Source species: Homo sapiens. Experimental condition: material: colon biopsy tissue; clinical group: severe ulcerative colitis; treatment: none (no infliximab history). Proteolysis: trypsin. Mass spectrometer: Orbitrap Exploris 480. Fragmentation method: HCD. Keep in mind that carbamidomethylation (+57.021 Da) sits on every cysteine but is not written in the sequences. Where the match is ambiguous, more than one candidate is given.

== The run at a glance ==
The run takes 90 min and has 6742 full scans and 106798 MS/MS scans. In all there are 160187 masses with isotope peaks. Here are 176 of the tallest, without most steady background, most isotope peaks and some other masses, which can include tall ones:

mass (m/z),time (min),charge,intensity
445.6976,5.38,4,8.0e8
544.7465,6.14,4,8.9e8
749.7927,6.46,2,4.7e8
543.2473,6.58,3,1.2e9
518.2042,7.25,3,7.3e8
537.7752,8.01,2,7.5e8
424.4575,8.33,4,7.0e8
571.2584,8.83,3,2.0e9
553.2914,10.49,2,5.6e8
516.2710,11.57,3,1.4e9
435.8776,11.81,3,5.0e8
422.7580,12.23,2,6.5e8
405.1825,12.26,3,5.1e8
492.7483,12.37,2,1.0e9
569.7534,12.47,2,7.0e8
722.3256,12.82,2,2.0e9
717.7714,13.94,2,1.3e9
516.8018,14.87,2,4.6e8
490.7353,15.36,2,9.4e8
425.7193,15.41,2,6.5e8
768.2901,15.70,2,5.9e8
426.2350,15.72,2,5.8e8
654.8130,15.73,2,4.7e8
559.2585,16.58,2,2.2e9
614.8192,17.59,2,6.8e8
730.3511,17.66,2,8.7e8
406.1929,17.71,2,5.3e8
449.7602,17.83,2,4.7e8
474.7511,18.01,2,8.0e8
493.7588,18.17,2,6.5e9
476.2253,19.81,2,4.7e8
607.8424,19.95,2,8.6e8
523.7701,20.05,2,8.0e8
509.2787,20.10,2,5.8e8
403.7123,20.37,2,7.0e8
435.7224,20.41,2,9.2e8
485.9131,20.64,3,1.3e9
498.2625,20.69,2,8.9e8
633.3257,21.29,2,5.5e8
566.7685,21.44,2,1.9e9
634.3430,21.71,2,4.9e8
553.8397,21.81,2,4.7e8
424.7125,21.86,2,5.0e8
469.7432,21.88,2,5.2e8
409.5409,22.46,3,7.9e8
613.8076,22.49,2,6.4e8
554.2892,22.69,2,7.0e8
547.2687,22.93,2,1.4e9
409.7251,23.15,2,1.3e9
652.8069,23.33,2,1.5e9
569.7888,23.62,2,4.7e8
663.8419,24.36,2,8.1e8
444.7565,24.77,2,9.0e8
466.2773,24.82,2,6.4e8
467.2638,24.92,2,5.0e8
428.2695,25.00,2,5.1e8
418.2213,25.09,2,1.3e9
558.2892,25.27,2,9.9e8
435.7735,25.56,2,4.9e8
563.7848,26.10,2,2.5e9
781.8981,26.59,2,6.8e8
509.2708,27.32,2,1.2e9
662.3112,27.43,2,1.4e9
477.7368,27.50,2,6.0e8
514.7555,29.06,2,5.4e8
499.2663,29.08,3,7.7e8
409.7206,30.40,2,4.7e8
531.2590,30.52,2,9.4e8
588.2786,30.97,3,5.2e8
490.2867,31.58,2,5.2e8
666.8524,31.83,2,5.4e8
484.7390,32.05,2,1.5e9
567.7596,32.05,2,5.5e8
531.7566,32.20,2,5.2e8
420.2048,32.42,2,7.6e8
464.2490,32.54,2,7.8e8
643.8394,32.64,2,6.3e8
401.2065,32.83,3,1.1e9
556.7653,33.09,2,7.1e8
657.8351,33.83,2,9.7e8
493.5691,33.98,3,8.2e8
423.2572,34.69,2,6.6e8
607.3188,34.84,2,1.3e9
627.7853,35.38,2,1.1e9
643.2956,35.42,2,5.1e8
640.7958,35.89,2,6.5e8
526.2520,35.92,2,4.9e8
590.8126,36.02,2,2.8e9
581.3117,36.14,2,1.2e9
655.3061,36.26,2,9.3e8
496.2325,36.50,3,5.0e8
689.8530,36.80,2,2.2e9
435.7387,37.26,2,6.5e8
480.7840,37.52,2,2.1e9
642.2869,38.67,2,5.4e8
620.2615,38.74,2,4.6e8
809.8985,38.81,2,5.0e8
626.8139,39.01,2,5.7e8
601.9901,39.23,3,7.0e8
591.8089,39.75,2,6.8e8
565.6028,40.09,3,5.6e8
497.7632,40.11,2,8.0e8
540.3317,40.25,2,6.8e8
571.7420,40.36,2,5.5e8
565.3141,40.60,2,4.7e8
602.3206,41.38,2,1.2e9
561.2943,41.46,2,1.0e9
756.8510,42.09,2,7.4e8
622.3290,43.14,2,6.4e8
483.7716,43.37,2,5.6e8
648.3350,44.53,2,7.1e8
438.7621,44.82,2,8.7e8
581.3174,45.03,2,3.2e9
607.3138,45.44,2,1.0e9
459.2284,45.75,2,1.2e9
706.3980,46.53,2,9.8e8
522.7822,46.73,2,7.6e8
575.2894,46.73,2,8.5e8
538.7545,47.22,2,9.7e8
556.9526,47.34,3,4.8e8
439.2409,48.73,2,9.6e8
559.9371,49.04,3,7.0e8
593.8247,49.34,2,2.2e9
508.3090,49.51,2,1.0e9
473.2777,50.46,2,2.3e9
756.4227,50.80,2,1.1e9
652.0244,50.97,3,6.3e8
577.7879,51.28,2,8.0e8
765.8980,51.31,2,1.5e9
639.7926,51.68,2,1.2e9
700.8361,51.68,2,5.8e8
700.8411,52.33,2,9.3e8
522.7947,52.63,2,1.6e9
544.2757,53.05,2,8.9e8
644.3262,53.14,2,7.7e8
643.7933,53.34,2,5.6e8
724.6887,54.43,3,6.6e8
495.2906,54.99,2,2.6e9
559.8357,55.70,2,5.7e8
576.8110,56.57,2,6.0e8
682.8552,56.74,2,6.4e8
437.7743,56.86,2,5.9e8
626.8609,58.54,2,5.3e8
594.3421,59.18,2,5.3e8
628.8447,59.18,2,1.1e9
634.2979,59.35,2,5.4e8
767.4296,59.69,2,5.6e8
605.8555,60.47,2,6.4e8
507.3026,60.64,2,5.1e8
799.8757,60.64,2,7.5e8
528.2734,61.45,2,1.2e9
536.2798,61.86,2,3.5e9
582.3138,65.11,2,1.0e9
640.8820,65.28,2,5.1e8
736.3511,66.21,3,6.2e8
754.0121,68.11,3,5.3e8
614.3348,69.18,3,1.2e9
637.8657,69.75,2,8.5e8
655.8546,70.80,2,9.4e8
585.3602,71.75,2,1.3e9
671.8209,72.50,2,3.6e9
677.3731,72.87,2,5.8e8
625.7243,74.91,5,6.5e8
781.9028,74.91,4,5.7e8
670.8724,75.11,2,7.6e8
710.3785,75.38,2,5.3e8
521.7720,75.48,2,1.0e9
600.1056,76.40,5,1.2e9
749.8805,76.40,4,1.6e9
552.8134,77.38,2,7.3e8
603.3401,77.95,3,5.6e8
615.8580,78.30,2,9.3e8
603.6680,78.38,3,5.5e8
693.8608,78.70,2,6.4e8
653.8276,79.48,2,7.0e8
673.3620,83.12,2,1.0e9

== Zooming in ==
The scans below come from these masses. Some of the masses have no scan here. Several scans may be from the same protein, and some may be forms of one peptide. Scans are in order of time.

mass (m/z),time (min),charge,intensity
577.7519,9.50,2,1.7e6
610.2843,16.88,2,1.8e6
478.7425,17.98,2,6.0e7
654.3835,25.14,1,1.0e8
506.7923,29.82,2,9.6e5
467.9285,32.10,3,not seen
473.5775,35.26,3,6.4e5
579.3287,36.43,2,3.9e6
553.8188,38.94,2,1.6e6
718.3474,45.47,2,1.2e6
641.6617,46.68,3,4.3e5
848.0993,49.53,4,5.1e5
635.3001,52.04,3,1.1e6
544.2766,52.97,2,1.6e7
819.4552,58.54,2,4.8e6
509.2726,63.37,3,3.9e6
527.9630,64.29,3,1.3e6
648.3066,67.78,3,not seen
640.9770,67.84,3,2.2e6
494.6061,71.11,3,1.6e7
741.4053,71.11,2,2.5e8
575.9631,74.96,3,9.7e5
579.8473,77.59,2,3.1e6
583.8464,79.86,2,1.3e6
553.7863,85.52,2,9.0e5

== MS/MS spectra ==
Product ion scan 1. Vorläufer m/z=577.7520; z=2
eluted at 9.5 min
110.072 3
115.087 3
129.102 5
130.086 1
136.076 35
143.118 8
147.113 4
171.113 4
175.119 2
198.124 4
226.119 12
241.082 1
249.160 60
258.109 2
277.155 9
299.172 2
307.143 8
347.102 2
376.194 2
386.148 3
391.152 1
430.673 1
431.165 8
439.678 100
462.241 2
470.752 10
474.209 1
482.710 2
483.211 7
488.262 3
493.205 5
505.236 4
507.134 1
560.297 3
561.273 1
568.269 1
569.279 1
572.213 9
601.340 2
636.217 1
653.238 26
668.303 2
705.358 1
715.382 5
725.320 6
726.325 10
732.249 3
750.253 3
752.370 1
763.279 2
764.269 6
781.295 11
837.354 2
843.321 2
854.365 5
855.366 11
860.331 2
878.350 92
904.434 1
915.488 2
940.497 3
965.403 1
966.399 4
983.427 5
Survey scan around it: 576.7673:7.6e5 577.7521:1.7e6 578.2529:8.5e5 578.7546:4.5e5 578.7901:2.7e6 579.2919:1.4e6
Marked peaks: 439.68 -> y7^2 | 878.35 -> y7 | 249.16 -> a2 | 136.08 -> imm. Y | 653.24 -> y5 | 226.12 -> PQ internal | 781.30 -> y6 | 277.16 -> b2 | 572.21 -> PQCGE internal | 431.17 -> y7-17^2 | 307.14 -> y2 | 764.27 -> y6-17 | 129.10 -> y1-18 | 493.21 -> y4 | 198.12 -> PQ-28 internal | 147.11 -> y1 | 386.15 -> PQC internal | 860.33 -> y7-18 | 763.28 -> y6-18 | 347.10 -> CGE internal | 130.09 -> y1-17 | 507.13 -> CGEC internal | 430.67 -> y7-18^2 | 636.22 -> y5-17 | 391.15 -> y6^2
Suggested sequence: YIPQCGECK
Estimated confidence: 0.99
Next best: n/a

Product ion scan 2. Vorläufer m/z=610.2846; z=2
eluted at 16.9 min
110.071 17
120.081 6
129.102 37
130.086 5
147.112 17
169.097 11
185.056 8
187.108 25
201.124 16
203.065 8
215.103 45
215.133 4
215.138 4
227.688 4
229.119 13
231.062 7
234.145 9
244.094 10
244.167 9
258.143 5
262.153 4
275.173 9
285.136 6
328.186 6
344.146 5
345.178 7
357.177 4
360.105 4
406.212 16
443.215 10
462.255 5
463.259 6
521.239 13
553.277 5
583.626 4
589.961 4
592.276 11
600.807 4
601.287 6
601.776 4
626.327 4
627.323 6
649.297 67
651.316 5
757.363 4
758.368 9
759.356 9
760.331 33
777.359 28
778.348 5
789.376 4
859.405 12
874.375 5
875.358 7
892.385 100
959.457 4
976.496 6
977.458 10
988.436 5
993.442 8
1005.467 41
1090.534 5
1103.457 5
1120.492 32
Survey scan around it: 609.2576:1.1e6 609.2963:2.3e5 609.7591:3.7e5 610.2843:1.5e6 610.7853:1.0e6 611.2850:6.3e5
Marked peaks: 892.39 -> y8 | 649.30 -> y6 | 215.10 -> b2 | 1005.47 -> y9 | 129.10 -> y1-18 | 760.33 -> y7-17 | 1120.49 -> y10 | 777.36 -> y7 | 187.11 -> a2 | 147.11 -> y1 | 201.12 -> DI-28 internal | 406.21 -> y3 | 229.12 -> DI internal | 521.24 -> y4 | 592.28 -> y5 | 443.22 -> b4 | 244.09 -> DQ internal | 275.17 -> y2 | 875.36 -> y8-17 | 328.19 -> b3 | 988.44 -> y9-17 | 874.38 -> y8-18 | 344.15 -> DID internal | 130.09 -> y1-17 | 258.14 -> y2-17 | 601.78 -> parent-17^2 | 357.18 -> IDQ internal
Suggested sequence: VDIDQGADMQK
Estimated confidence: 0.99
Next best: n/a

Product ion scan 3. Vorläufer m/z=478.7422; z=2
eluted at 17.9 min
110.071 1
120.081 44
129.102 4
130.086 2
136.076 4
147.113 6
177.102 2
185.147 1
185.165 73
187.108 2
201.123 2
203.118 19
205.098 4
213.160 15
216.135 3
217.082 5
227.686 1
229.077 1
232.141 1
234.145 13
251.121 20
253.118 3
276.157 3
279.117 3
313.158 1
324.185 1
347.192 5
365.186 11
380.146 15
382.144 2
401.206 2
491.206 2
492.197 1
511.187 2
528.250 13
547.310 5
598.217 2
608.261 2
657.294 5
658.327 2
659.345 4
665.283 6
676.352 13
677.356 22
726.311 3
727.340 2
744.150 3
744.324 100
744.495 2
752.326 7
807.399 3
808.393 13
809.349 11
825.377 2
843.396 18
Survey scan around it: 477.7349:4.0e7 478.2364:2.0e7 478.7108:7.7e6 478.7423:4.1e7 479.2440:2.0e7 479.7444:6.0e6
Marked peaks: 744.32 -> y6 | 185.17 -> a2 | 843.40 -> y7 | 213.16 -> b2 | 380.15 -> SEY internal | 528.25 -> y4 | 234.15 -> y2 | 365.19 -> y3 | 147.11 -> y1 | 217.08 -> SE internal | 657.29 -> y5 | 136.08 -> imm. Y | 129.10 -> y1-18 | 726.31 -> y6-18 | 216.14 -> y2-18 | 825.38 -> y7-18 | 130.09 -> y1-17 | 382.14 -> YMS internal | 511.19 -> SEYM internal | 187.11 -> VS internal
Suggested sequence: LVSEYMSK
Estimated confidence: 0.99
Next best: n/a

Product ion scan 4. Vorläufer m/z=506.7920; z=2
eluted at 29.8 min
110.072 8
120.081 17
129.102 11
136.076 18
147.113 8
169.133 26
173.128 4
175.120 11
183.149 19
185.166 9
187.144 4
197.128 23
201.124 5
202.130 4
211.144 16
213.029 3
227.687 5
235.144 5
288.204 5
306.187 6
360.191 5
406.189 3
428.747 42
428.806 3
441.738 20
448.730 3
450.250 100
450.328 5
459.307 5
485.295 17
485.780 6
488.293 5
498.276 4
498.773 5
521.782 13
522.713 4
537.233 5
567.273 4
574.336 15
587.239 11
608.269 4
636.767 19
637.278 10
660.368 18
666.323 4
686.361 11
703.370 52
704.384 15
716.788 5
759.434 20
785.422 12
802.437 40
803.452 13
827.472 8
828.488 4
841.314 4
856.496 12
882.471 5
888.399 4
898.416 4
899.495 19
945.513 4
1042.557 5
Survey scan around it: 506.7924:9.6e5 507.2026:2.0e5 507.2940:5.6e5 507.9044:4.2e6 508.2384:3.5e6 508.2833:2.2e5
Marked peaks: 450.25 -> y7^2 | 703.37 -> y5 | 802.44 -> y6 | 169.13 -> PV-28 internal | 197.13 -> PV internal | 441.74 -> y7-17^2 | 899.50 -> y7 | 183.15 -> a2 | 211.14 -> b2 | 574.34 -> y4 | 785.42 -> y6-17 | 175.12 -> y1 | 882.47 -> y7-17 | 498.77 -> parent-17^2 13C | 459.31 -> y3 | 288.20 -> y2 | 498.28 -> parent-17^2
Suggested sequence: LPVEDK(carb)IR
Estimated confidence: 0.90
Next best: n/a

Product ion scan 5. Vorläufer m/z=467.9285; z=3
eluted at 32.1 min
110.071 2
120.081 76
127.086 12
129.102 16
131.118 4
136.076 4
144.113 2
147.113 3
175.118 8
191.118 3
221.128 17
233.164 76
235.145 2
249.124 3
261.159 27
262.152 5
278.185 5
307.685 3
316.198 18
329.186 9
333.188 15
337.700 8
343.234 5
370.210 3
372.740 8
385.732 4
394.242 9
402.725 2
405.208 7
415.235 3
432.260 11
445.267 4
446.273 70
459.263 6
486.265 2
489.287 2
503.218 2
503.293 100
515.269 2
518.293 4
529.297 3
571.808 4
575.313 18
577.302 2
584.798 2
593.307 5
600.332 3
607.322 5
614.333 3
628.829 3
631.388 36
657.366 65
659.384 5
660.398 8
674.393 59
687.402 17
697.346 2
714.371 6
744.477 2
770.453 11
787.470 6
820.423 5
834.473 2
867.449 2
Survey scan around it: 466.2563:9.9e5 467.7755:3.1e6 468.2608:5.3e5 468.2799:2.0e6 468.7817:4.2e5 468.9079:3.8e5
Marked peaks: 575.31 -> y5 | 175.12 -> y1 | 405.21 -> y3 | 714.37 -> b7 | 518.29 -> y4 | 614.33 -> b12^2 | 600.33 -> b6 | 529.30 -> b5 | 628.83 -> y12-17^2 | 697.35 -> b7-17 | 867.45 -> b9-17
Suggested sequence: KSELAANLGLTER
Estimated confidence: 0.90
Next best: n/a

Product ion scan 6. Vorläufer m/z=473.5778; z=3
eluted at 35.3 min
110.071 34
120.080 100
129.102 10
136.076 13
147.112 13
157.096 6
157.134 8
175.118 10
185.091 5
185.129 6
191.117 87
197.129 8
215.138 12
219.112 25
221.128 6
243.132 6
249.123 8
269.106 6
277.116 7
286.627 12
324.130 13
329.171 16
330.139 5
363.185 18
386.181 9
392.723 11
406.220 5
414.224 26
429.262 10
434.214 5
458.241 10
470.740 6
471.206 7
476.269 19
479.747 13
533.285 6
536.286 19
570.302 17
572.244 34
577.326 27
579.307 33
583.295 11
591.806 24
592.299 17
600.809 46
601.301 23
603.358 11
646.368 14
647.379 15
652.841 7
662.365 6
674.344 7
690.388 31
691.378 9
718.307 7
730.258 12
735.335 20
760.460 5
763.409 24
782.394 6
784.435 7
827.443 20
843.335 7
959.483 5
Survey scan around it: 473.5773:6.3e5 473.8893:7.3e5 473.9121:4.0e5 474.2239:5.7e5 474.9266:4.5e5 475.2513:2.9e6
Marked peaks: 120.08 -> imm. F | 191.12 -> a2 | 600.81 -> y10^2 | 110.07 -> imm. H | 690.39 -> y6 | 414.22 -> y7^2 | 219.11 -> b2 | 591.81 -> y10-18^2 | 827.44 -> y7 | 536.29 -> y9^2 | 592.30 -> y10-17^2 | 479.75 -> y8^2 | 215.14 -> EL-28 internal | 603.36 -> y5 | 175.12 -> y1 | 249.12 -> FE-28 internal | 277.12 -> FE internal | 674.34 -> y11^2 | 243.13 -> EL internal | 269.11 -> MH internal | 470.74 -> y8-18^2
Suggested sequence: AFELMHSGK(carb)SIR
Estimated confidence: 0.75
Next best: n/a

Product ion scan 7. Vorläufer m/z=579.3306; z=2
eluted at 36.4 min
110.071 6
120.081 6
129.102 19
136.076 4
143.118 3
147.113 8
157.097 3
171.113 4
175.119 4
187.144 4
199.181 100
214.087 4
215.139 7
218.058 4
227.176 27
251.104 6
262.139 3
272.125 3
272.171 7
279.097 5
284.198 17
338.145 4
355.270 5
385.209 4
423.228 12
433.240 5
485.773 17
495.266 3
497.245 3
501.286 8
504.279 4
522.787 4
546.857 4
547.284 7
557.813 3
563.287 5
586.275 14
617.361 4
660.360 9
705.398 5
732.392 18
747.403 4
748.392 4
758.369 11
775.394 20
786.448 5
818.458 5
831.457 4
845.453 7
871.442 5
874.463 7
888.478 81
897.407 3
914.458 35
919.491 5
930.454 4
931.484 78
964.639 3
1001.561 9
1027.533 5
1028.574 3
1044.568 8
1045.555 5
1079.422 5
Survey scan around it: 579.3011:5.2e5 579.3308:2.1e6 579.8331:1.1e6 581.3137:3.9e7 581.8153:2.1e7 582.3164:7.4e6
Marked peaks: 199.18 -> a2 | 931.48 -> y8 | 914.46 -> y8-17 | 227.18 -> b2 | 775.39 -> y6 | 129.10 -> y1-18 | 284.20 -> b3 | 758.37 -> y6-17 | 1044.57 -> y9 | 147.11 -> y1 | 547.28 -> y4 | 874.46 -> y7 | 1027.53 -> y9-17 | 433.24 -> y3 | 385.21 -> IGVD internal | 522.79 -> y9^2 | 171.11 -> IG internal | 262.14 -> y2 | 143.12 -> IG-28 internal | 157.10 -> GV internal | 272.13 -> GVD internal
Suggested sequence: IIGVDINK(carb)DK
Estimated confidence: 0.90
Next best: n/a

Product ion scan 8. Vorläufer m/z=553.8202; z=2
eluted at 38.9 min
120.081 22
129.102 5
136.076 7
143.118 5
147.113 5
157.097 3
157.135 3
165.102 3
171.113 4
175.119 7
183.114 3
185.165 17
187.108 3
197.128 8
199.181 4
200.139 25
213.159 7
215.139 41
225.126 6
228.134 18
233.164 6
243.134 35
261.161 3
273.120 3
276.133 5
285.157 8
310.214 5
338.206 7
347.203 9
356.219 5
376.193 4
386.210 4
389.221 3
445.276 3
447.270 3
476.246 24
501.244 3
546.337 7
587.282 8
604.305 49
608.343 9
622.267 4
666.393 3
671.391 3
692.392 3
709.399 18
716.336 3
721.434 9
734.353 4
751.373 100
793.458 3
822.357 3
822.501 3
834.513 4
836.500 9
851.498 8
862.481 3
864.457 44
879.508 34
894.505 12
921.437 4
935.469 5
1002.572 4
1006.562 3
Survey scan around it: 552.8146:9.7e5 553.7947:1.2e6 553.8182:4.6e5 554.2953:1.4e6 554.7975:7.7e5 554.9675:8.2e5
Marked peaks: 721.43 -> y6 | 608.34 -> y5 | 136.08 -> imm. Y | 129.10 -> y1-18 | 147.11 -> y1 | 834.51 -> y7 | 386.21 -> b4 | 445.28 -> y4 | 273.12 -> b3
Suggested sequence: ASNLLYGQLK
Estimated confidence: 0.30
Next best: n/a
Probable co-eluting peptide: ELIFQETAR, 2+, precursor 553.80. Ions: 175.12 -> y1 | 243.13 -> b2 | 347.20 -> y3 | 356.22 -> b3 | 476.25 -> y4 | 604.31 -> y5 | 751.37 -> y6 | 864.46 -> y7

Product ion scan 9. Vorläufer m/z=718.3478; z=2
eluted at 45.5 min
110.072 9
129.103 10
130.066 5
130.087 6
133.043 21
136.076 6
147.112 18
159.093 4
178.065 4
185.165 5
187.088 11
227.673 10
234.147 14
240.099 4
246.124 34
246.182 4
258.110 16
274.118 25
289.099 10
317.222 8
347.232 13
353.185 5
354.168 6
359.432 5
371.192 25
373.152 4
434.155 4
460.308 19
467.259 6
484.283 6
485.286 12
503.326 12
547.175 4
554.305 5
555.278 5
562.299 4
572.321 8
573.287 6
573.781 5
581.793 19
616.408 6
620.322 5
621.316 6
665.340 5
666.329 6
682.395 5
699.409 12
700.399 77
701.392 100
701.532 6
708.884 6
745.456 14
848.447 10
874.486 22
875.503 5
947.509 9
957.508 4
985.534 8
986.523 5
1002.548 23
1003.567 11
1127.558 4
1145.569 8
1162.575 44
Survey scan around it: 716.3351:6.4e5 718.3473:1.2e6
Marked peaks: 1162.58 -> y10 | 246.12 -> a2 | 274.12 -> b2 | 1002.55 -> y9 | 874.49 -> y8 | 133.04 -> imm. C(cam) | 581.79 -> y10^2 | 147.11 -> y1 | 745.46 -> y7 | 503.33 -> y5 | 129.10 -> y1-18 | 1145.57 -> y10-17 | 317.22 -> y3 | 985.53 -> y9-17 | 616.41 -> y6 | 573.29 -> y10-17^2 | 130.09 -> y1-17 | 666.33 -> y11-17^2 | 246.18 -> y2 | 434.16 -> b3 | 159.09 -> imm. W
Suggested sequence: SWCQEELSVAVK
Estimated confidence: 0.99
Next best: n/a

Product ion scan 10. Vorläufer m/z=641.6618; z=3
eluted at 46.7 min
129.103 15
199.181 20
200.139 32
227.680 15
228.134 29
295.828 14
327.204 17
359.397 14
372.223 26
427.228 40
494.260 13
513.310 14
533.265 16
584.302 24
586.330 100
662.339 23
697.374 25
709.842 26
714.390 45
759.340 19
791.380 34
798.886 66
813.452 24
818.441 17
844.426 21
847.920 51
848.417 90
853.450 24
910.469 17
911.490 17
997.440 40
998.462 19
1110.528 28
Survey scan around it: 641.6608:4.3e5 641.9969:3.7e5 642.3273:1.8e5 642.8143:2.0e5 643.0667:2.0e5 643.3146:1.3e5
Marked peaks: 848.42 -> y15^2 | 798.89 -> y14^2 | 427.23 -> y7^2 | 200.14 -> a2 | 228.13 -> b2 | 584.30 -> b11^2 | 853.45 -> y7 | 759.34 -> b7 | 327.20 -> b3 | 513.31 -> y4
Suggested sequence: NLVTGDHIPTPQDLPQR with a sodium ion in place of a proton (+21.982 Da); the site is not settled
Estimated confidence: 0.40
Next best: n/a

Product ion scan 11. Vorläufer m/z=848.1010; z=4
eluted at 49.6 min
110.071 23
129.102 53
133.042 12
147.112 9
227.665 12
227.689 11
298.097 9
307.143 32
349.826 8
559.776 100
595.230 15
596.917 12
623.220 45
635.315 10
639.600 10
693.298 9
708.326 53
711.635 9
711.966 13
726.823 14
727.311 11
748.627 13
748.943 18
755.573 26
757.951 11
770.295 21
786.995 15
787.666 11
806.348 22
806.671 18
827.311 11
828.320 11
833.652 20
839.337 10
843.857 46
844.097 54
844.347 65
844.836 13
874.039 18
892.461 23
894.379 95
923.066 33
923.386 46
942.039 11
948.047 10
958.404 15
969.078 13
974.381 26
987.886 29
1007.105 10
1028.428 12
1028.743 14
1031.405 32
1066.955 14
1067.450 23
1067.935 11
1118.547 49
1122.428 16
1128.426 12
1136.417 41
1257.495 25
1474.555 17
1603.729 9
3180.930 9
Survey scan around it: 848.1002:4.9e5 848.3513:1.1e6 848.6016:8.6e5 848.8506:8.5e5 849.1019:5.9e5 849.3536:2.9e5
Marked peaks: 559.78 -> y10^2 | 894.38 -> y15^2 | 129.10 -> y1-18 | 708.33 -> y12^2 | 1118.55 -> y10 | 843.86 -> parent-17^4 | 623.22 -> b5 | 1136.42 -> b19^2 | 923.07 -> y24^3 | 307.14 -> y2 | 1031.41 -> b9 | 987.89 -> b17^2 | 974.38 -> b8 | 1257.50 -> b11 | 110.07 -> imm. H | 892.46 -> y8 | 1067.45 -> y18^2 13C | 770.30 -> b6 | 874.04 -> y23^3 | 1474.56 -> b13 | 787.00 -> y20^3 | 595.23 -> a5 | 1066.96 -> y18^2 | 711.97 -> y18^3 13C | 133.04 -> a1 | 1028.43 -> b27^3 | 828.32 -> b7 13C | 827.31 -> b7 | 757.95 -> b19^3 | 635.32 -> y5 | 948.05 -> b25^3 | 711.64 -> y18^3 | 298.10 -> CH internal | 147.11 -> y1
Suggested sequence: CEVN(-nh3)HFGFGPEGCKPCDCHPEGSLSLQCK
Estimated confidence: 0.70
Next best: n/a

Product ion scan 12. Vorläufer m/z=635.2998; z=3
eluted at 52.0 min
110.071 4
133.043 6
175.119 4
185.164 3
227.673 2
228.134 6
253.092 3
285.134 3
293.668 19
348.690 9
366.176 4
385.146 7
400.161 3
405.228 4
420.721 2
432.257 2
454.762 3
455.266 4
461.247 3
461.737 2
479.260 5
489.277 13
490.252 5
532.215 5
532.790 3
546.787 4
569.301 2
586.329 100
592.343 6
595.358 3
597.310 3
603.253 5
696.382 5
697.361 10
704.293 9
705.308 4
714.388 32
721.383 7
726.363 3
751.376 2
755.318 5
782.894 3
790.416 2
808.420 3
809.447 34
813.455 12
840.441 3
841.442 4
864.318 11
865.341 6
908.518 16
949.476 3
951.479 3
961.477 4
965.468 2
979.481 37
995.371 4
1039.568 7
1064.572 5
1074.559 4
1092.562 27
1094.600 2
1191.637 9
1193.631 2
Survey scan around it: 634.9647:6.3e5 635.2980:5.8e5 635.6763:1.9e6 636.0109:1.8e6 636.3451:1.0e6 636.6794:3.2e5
Marked peaks: none
Suggested sequence: not identified

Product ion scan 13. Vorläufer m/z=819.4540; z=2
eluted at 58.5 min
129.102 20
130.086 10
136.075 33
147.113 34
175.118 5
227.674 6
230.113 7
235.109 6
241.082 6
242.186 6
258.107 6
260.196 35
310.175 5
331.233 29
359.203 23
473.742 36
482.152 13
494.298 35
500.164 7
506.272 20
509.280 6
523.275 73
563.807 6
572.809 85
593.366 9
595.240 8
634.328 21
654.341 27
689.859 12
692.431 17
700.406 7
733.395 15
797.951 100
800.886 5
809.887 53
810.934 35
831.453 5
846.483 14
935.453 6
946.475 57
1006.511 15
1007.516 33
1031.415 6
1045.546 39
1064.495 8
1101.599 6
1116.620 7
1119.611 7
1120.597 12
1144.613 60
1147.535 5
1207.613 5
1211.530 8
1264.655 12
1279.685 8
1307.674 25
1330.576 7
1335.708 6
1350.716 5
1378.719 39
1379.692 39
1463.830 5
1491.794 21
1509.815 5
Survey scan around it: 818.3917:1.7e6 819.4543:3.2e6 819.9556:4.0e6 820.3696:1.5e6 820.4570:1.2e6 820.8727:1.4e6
Marked peaks: 572.81 -> b10^2 | 523.28 -> b9^2 | 1144.61 -> b10 | 946.48 -> b8 | 1045.55 -> b9 | 1378.72 -> b12 | 473.74 -> b8^2 | 494.30 -> y4 | 810.93 -> parent-17^2 | 260.20 -> y2 | 147.11 -> y1 | 136.08 -> imm. Y | 331.23 -> y3 | 654.34 -> b11^2 | 1307.67 -> b11 | 1491.79 -> b13 | 129.10 -> y1-18 | 692.43 -> y6 | 689.86 -> b12^2 | 130.09 -> y1-17 | 593.37 -> y5 | 1279.69 -> a11 | 700.41 -> b6 | 1116.62 -> a10 | 563.81 -> b10-18^2 | 242.19 -> y2-18 | 235.11 -> YA internal | 831.45 -> b7 | 1350.72 -> a12
Suggested sequence: RK(carb)TVTAMDVVYALK
Estimated confidence: 0.60
Next best: n/a

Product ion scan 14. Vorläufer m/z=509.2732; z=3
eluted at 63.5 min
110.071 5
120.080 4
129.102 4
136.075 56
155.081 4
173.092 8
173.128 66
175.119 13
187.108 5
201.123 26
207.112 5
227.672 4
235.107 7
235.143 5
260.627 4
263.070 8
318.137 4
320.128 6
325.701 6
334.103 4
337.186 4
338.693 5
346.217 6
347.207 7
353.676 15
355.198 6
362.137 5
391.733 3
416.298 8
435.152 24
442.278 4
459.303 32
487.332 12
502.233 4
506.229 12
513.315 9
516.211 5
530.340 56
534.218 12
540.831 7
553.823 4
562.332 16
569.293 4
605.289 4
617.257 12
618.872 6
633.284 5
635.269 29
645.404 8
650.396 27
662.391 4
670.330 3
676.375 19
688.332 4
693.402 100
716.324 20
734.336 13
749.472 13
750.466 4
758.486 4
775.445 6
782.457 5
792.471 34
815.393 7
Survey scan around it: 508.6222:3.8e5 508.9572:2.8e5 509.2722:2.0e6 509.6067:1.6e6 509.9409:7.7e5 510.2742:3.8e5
Marked peaks: 693.40 -> y5 | 173.13 -> a2 | 530.34 -> y4 | 136.08 -> imm. Y | 792.47 -> y6 | 459.30 -> y3 | 635.27 -> b6 | 201.12 -> b2 | 435.15 -> TAM(ox)D internal | 716.32 -> b7-18 | 676.38 -> y5-17 | 734.34 -> b7 | 175.12 -> y1 | 617.26 -> b6-18 | 513.32 -> y4-17 | 263.07 -> M(ox)D internal | 173.09 -> TA internal | 815.39 -> b8-18 | 347.21 -> y5^2 | 235.11 -> YA internal | 775.45 -> y6-17 | 355.20 -> b4-18 | 320.13 -> TAM(ox) internal | 346.22 -> y2 | 207.11 -> YA-28 internal | 338.69 -> y5-17^2 | 362.14 -> M(ox)DV internal | 502.23 -> b5-18 | 442.28 -> y3-17 | 155.08 -> TA-18 internal | 334.10 -> AM(ox)D internal
Suggested sequence: TVTAM(ox)DVVYALK(carb)R
Estimated confidence: 0.90
Next best: n/a

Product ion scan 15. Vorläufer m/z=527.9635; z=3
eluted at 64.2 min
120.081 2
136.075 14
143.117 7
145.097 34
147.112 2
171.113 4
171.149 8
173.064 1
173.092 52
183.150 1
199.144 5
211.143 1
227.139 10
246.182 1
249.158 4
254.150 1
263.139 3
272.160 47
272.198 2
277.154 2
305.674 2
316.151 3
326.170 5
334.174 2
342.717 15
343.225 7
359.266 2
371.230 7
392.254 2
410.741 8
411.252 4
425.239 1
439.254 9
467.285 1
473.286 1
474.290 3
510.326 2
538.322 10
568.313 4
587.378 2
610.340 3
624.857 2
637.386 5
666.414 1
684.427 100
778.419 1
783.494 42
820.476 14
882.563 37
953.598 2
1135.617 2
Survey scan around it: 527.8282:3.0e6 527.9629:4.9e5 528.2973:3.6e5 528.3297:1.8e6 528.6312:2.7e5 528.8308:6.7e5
Marked peaks: 136.08 -> imm. Y | 820.48 -> y7 | 410.74 -> y7^2 | 143.12 -> a2 | 568.31 -> y10^2 | 171.11 -> b2 | 610.34 -> y5 | 334.17 -> b3 | 305.67 -> y5^2 | 1135.62 -> y10 | 624.86 -> y11^2 | 467.29 -> y8^2 | 473.29 -> y4
Suggested sequence: GLYLSDIPIHNALR
Estimated confidence: 0.90
Next best: n/a

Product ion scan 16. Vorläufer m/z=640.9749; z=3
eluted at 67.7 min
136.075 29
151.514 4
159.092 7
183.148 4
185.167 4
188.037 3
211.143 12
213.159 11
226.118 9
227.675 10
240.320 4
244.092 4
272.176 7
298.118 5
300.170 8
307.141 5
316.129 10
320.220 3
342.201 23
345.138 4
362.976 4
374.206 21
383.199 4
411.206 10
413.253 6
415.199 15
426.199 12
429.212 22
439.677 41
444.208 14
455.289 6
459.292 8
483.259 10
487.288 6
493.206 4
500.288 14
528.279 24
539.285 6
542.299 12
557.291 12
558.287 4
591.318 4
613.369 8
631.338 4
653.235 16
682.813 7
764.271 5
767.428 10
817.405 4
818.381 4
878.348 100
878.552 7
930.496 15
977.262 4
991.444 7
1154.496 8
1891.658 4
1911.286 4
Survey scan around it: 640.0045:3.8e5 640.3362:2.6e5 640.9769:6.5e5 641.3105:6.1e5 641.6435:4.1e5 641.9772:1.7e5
Compared with scan 1, this peptide measures about 766.41 Da heavier. The peaks in common include scan 1's y2, y4, y5, y7 and y7^2.
Marked peaks: 878.35 -> y7 | 439.68 -> y7^2 | 136.08 -> imm. Y | 374.21 -> PLY internal | 653.24 -> y5 | 930.50 -> b9 | 444.21 -> b5 | 426.20 -> b5-18 | 211.14 -> IP internal | 557.29 -> b6 | 213.16 -> VI internal | 767.43 -> b8 | 226.12 -> PQ internal | 1154.50 -> y9 | 682.81 -> y11^2 | 487.29 -> IPLY internal | 539.29 -> b6-18 | 764.27 -> y6-17 | 307.14 -> y2 | 244.09 -> b3 | 183.15 -> IP-28 internal | 345.14 -> b4 | 493.21 -> y4
Suggested sequence: AGDTVIPLYIPQCGECK
Estimated confidence: 0.99
Next best: n/a

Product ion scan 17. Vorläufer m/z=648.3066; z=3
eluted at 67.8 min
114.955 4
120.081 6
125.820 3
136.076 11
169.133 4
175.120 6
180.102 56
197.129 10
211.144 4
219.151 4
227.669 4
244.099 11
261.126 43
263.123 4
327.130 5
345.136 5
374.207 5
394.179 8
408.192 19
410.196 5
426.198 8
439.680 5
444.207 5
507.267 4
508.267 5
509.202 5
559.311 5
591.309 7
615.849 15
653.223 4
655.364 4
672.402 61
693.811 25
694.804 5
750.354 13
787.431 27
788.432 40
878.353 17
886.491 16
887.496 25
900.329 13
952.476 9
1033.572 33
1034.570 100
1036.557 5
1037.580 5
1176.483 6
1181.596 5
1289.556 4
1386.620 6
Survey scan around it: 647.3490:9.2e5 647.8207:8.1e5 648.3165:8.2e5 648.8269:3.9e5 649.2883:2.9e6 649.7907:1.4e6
Marked peaks: none
Suggested sequence: not identified

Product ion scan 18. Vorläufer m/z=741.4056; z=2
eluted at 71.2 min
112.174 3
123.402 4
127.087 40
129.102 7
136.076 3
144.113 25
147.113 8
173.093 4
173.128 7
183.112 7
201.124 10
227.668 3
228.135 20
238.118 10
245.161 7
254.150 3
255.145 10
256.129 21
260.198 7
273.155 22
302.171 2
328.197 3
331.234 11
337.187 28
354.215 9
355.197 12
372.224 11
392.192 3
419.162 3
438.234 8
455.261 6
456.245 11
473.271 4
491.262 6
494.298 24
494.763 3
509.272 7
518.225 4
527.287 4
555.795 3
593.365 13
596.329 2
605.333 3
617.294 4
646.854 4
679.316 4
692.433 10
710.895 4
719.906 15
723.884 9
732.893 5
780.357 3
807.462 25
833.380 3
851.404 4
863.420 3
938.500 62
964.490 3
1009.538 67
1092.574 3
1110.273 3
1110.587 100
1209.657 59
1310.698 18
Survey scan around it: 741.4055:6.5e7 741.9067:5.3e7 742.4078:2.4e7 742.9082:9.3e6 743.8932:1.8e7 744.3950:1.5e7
Marked peaks: 1110.59 -> y10 | 1009.54 -> y9 | 938.50 -> y8 | 1209.66 -> y11 | 144.11 -> a1 | 807.46 -> y7 | 494.30 -> y4 | 273.16 -> b2 | 256.13 -> b2-17 | 1310.70 -> y12 | 593.37 -> y5 | 355.20 -> b3-17 | 372.22 -> b3 | 331.23 -> y3 | 456.25 -> b4-17 | 692.43 -> y6 | 201.12 -> TV internal | 255.15 -> b2-18 | 354.22 -> b3-18 | 147.11 -> y1 | 245.16 -> a2 | 173.13 -> TV-28 internal | 129.10 -> y1-18 | 260.20 -> y2 | 183.11 -> TV-18 internal | 455.26 -> b4-18 | 732.89 -> parent-17^2 | 527.29 -> b5-17 | 473.27 -> b4 | 173.09 -> TA internal | 646.85 -> y12-18^2 | 1092.57 -> y10-18 | 136.08 -> imm. Y | 605.33 -> y11^2 | 494.76 -> b9^2 | 419.16 -> TAMD internal | 555.80 -> y10^2 | 596.33 -> y11-18^2 | 302.17 -> TVT internal
Suggested sequence: K(carb)TVTAMDVVYALK
Estimated confidence: 0.90
Next best: n/a

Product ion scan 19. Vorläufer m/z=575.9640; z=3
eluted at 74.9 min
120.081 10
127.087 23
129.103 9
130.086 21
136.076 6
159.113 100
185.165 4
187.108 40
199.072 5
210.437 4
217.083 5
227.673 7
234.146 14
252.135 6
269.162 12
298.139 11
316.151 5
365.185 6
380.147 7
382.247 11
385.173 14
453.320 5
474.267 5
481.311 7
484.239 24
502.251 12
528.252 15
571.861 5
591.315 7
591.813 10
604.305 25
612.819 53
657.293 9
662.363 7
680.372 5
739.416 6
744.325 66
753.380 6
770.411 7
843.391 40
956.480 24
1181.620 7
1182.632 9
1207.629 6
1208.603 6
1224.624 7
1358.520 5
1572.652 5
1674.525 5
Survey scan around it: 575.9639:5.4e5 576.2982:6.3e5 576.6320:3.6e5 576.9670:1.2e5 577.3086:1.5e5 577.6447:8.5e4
Compared with scan 3, this peptide measures about 769.40 Da heavier. Shared peaks include scan 3's y2, y3, y4, y5, y6 and y7.
Marked peaks: 159.11 -> a2 | 744.33 -> y6 | 612.82 -> y10^2 | 843.39 -> y7 | 187.11 -> b2 | 604.31 -> y10-17^2 | 484.24 -> b5-18 | 956.48 -> y8 | 130.09 -> y1-17 | 528.25 -> y4 | 385.17 -> b4-18 | 234.15 -> y2 | 502.25 -> b5 | 269.16 -> PK(carb) internal | 382.25 -> PK(carb)L internal | 298.14 -> b3-18 | 591.81 -> b11-17^2 13C | 657.29 -> y5 | 129.10 -> y1-18 | 1182.63 -> b11-17 13C | 662.36 -> y11^2 | 1181.62 -> b11-17 | 591.32 -> b11-17^2 | 1224.62 -> y10 | 481.31 -> VPK(carb)L internal | 380.15 -> SEY internal | 770.41 -> b7 | 753.38 -> b7-17 | 136.08 -> imm. Y | 365.19 -> y3 | 217.08 -> ES internal | 199.07 -> ES-18 internal | 316.15 -> b3
Suggested sequence: SVESVPK(carb)LVSEYMSK
Estimated confidence: 0.90
Next best: n/a

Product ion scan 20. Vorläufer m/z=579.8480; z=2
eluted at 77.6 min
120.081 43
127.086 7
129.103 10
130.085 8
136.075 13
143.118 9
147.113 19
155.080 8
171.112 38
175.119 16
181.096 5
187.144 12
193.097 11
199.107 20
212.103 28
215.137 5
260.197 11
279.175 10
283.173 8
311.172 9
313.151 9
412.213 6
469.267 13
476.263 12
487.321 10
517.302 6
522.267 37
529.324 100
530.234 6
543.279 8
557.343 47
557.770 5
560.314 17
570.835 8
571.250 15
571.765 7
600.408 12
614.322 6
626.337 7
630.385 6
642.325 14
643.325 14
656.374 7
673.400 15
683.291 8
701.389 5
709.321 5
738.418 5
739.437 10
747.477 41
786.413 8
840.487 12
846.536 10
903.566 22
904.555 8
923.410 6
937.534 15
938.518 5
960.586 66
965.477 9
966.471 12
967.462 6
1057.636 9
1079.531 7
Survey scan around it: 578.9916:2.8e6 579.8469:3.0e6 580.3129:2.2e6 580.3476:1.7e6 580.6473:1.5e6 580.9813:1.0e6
Marked peaks: 529.32 -> y10^2 | 960.59 -> y9 | 120.08 -> imm. F | 747.48 -> y6 | 171.11 -> a2 | 212.10 -> PGG internal | 903.57 -> y8 | 199.11 -> b2 | 147.11 -> y1 | 600.41 -> y5 | 260.20 -> y2 | 846.54 -> y7 | 487.32 -> y4 | 129.10 -> y1-18 | 311.17 -> PGGV internal | 1057.64 -> y10 | 313.15 -> b4 | 570.84 -> parent-18^2 | 786.41 -> b8 | 155.08 -> PG internal | 130.09 -> y1-17 | 127.09 -> PG-28 internal | 412.21 -> b5 | 181.10 -> b2-18
Suggested sequence: TPGGVFLNLLK
Estimated confidence: 0.99
Next best: n/a

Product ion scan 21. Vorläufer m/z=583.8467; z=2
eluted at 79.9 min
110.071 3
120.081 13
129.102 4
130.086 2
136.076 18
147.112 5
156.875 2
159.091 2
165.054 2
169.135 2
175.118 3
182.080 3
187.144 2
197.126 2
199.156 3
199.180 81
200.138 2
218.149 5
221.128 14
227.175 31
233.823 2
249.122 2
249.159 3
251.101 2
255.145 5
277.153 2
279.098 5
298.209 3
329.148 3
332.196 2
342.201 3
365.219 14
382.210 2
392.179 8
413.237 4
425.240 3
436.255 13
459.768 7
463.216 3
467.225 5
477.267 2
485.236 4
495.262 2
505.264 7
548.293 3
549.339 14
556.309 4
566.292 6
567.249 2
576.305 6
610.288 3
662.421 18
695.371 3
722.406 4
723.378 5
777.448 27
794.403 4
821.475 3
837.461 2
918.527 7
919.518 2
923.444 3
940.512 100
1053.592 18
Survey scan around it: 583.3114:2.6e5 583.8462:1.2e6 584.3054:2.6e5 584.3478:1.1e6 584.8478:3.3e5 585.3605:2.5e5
Marked peaks: 940.51 -> y8 | 199.18 -> a2 | 227.18 -> b2 | 777.45 -> y7 | 662.42 -> y6 | 1053.59 -> y9 | 136.08 -> imm. Y | 365.22 -> y3 | 549.34 -> y5 | 436.26 -> y4 | 120.08 -> imm. F | 392.18 -> LYD internal | 505.26 -> b4 | 147.11 -> y1 | 218.15 -> y2 | 279.10 -> YD internal | 413.24 -> DILA internal | 129.10 -> y1-18 | 342.20 -> DIL internal | 249.16 -> LY-28 internal | 251.10 -> YD-28 internal | 200.14 -> y2-18 | 277.15 -> LY internal | 477.27 -> a4 | 332.20 -> LAF internal | 130.09 -> y1-17
Suggested sequence: ILYDILAFAK
Estimated confidence: 0.99
Next best: n/a

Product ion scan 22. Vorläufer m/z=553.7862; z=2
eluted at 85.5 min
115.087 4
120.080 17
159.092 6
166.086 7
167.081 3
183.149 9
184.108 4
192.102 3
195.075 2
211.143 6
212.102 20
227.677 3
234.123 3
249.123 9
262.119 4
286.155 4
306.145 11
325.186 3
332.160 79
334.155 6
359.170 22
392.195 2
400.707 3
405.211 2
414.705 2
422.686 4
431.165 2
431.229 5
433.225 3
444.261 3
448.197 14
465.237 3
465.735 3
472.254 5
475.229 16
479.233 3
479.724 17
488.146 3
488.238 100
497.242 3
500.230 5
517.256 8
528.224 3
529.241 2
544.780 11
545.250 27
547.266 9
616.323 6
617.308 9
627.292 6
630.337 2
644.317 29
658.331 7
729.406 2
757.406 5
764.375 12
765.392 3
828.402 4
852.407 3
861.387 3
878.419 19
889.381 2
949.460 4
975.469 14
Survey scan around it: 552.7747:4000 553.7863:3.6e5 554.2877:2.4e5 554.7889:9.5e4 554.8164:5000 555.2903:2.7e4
Marked peaks: 332.16 -> y3-18 | 359.17 -> b3 | 120.08 -> imm. F | 544.78 -> parent-18^2 | 617.31 -> y5-18 | 166.09 -> y1 | 757.41 -> b6 | 472.25 -> b4 | 444.26 -> a4 | 729.41 -> a6
Suggested sequence: VQMLRESPF
Estimated confidence: 0.45
Next best: n/a

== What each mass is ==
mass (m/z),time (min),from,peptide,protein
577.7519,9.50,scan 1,YIPQCGECK,ADH5
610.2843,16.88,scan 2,VDIDQGADMQK,ITGA7
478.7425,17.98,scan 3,LVSEYMSK,ADH5
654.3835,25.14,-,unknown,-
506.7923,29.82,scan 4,LPVEDK(carb)IR,MTHFD1
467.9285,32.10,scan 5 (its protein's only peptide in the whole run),KSELAANLGLTER,CDX1 (rests on one peptide)
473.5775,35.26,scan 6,AFELMHSGK(carb)SIR (uncertain),"ADH5, if the peptide is right"
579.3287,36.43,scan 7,IIGVDINK(carb)DK,ADH5
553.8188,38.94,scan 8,ASNLLYGQLK (only a guess),"DNAJC10, if the peptide is right"
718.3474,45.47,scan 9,SWCQEELSVAVK,GCN1
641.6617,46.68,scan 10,NLVTGDHIPTPQDLPQR + a sodium ion in place of a proton (+21.982 Da) (site open) (only a guess),"ENSA, if the peptide is right"
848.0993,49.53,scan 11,CEVN(-nh3)HFGFGPEGCKPCDCHPEGSLSLQCK (uncertain),"LAMC1, if the peptide is right"
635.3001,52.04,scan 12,unknown,-
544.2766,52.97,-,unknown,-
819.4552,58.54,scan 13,RK(carb)TVTAMDVVYALK (uncertain),"H4C1, if the peptide is right"
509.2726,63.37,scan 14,TVTAM(ox)DVVYALK(carb)R,H4C1
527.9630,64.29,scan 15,GLYLSDIPIHNALR,GUCY1A1
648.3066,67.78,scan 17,unknown,-
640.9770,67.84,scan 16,AGDTVIPLYIPQCGECK,ADH5
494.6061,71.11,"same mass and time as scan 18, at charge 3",K(carb)TVTAMDVVYALK,H4C1
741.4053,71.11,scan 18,K(carb)TVTAMDVVYALK,H4C1
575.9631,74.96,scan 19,SVESVPK(carb)LVSEYMSK,ADH5
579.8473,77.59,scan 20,TPGGVFLNLLK,PHAX
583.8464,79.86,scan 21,ILYDILAFAK,DNAJC10
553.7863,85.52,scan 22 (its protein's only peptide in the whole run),VQMLRESPF (only a guess),"UCP3, if the peptide is right (rests on one peptide)"

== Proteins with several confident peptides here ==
- Scans 1, 3, 7, 16 and 19: 5 peptides of Alcohol dehydrogenase class-3 (ADH5, P11766). These scans cover residues 85-101, 219-228 and 324-338 of its 374 residues. Scan 6 may belong here too.
- Scans 14 and 18: 2 peptides of Histone H4 (H4C1, P62805). These scans cover residues 80-93 of its 103 residues. Scan 13 may belong here too.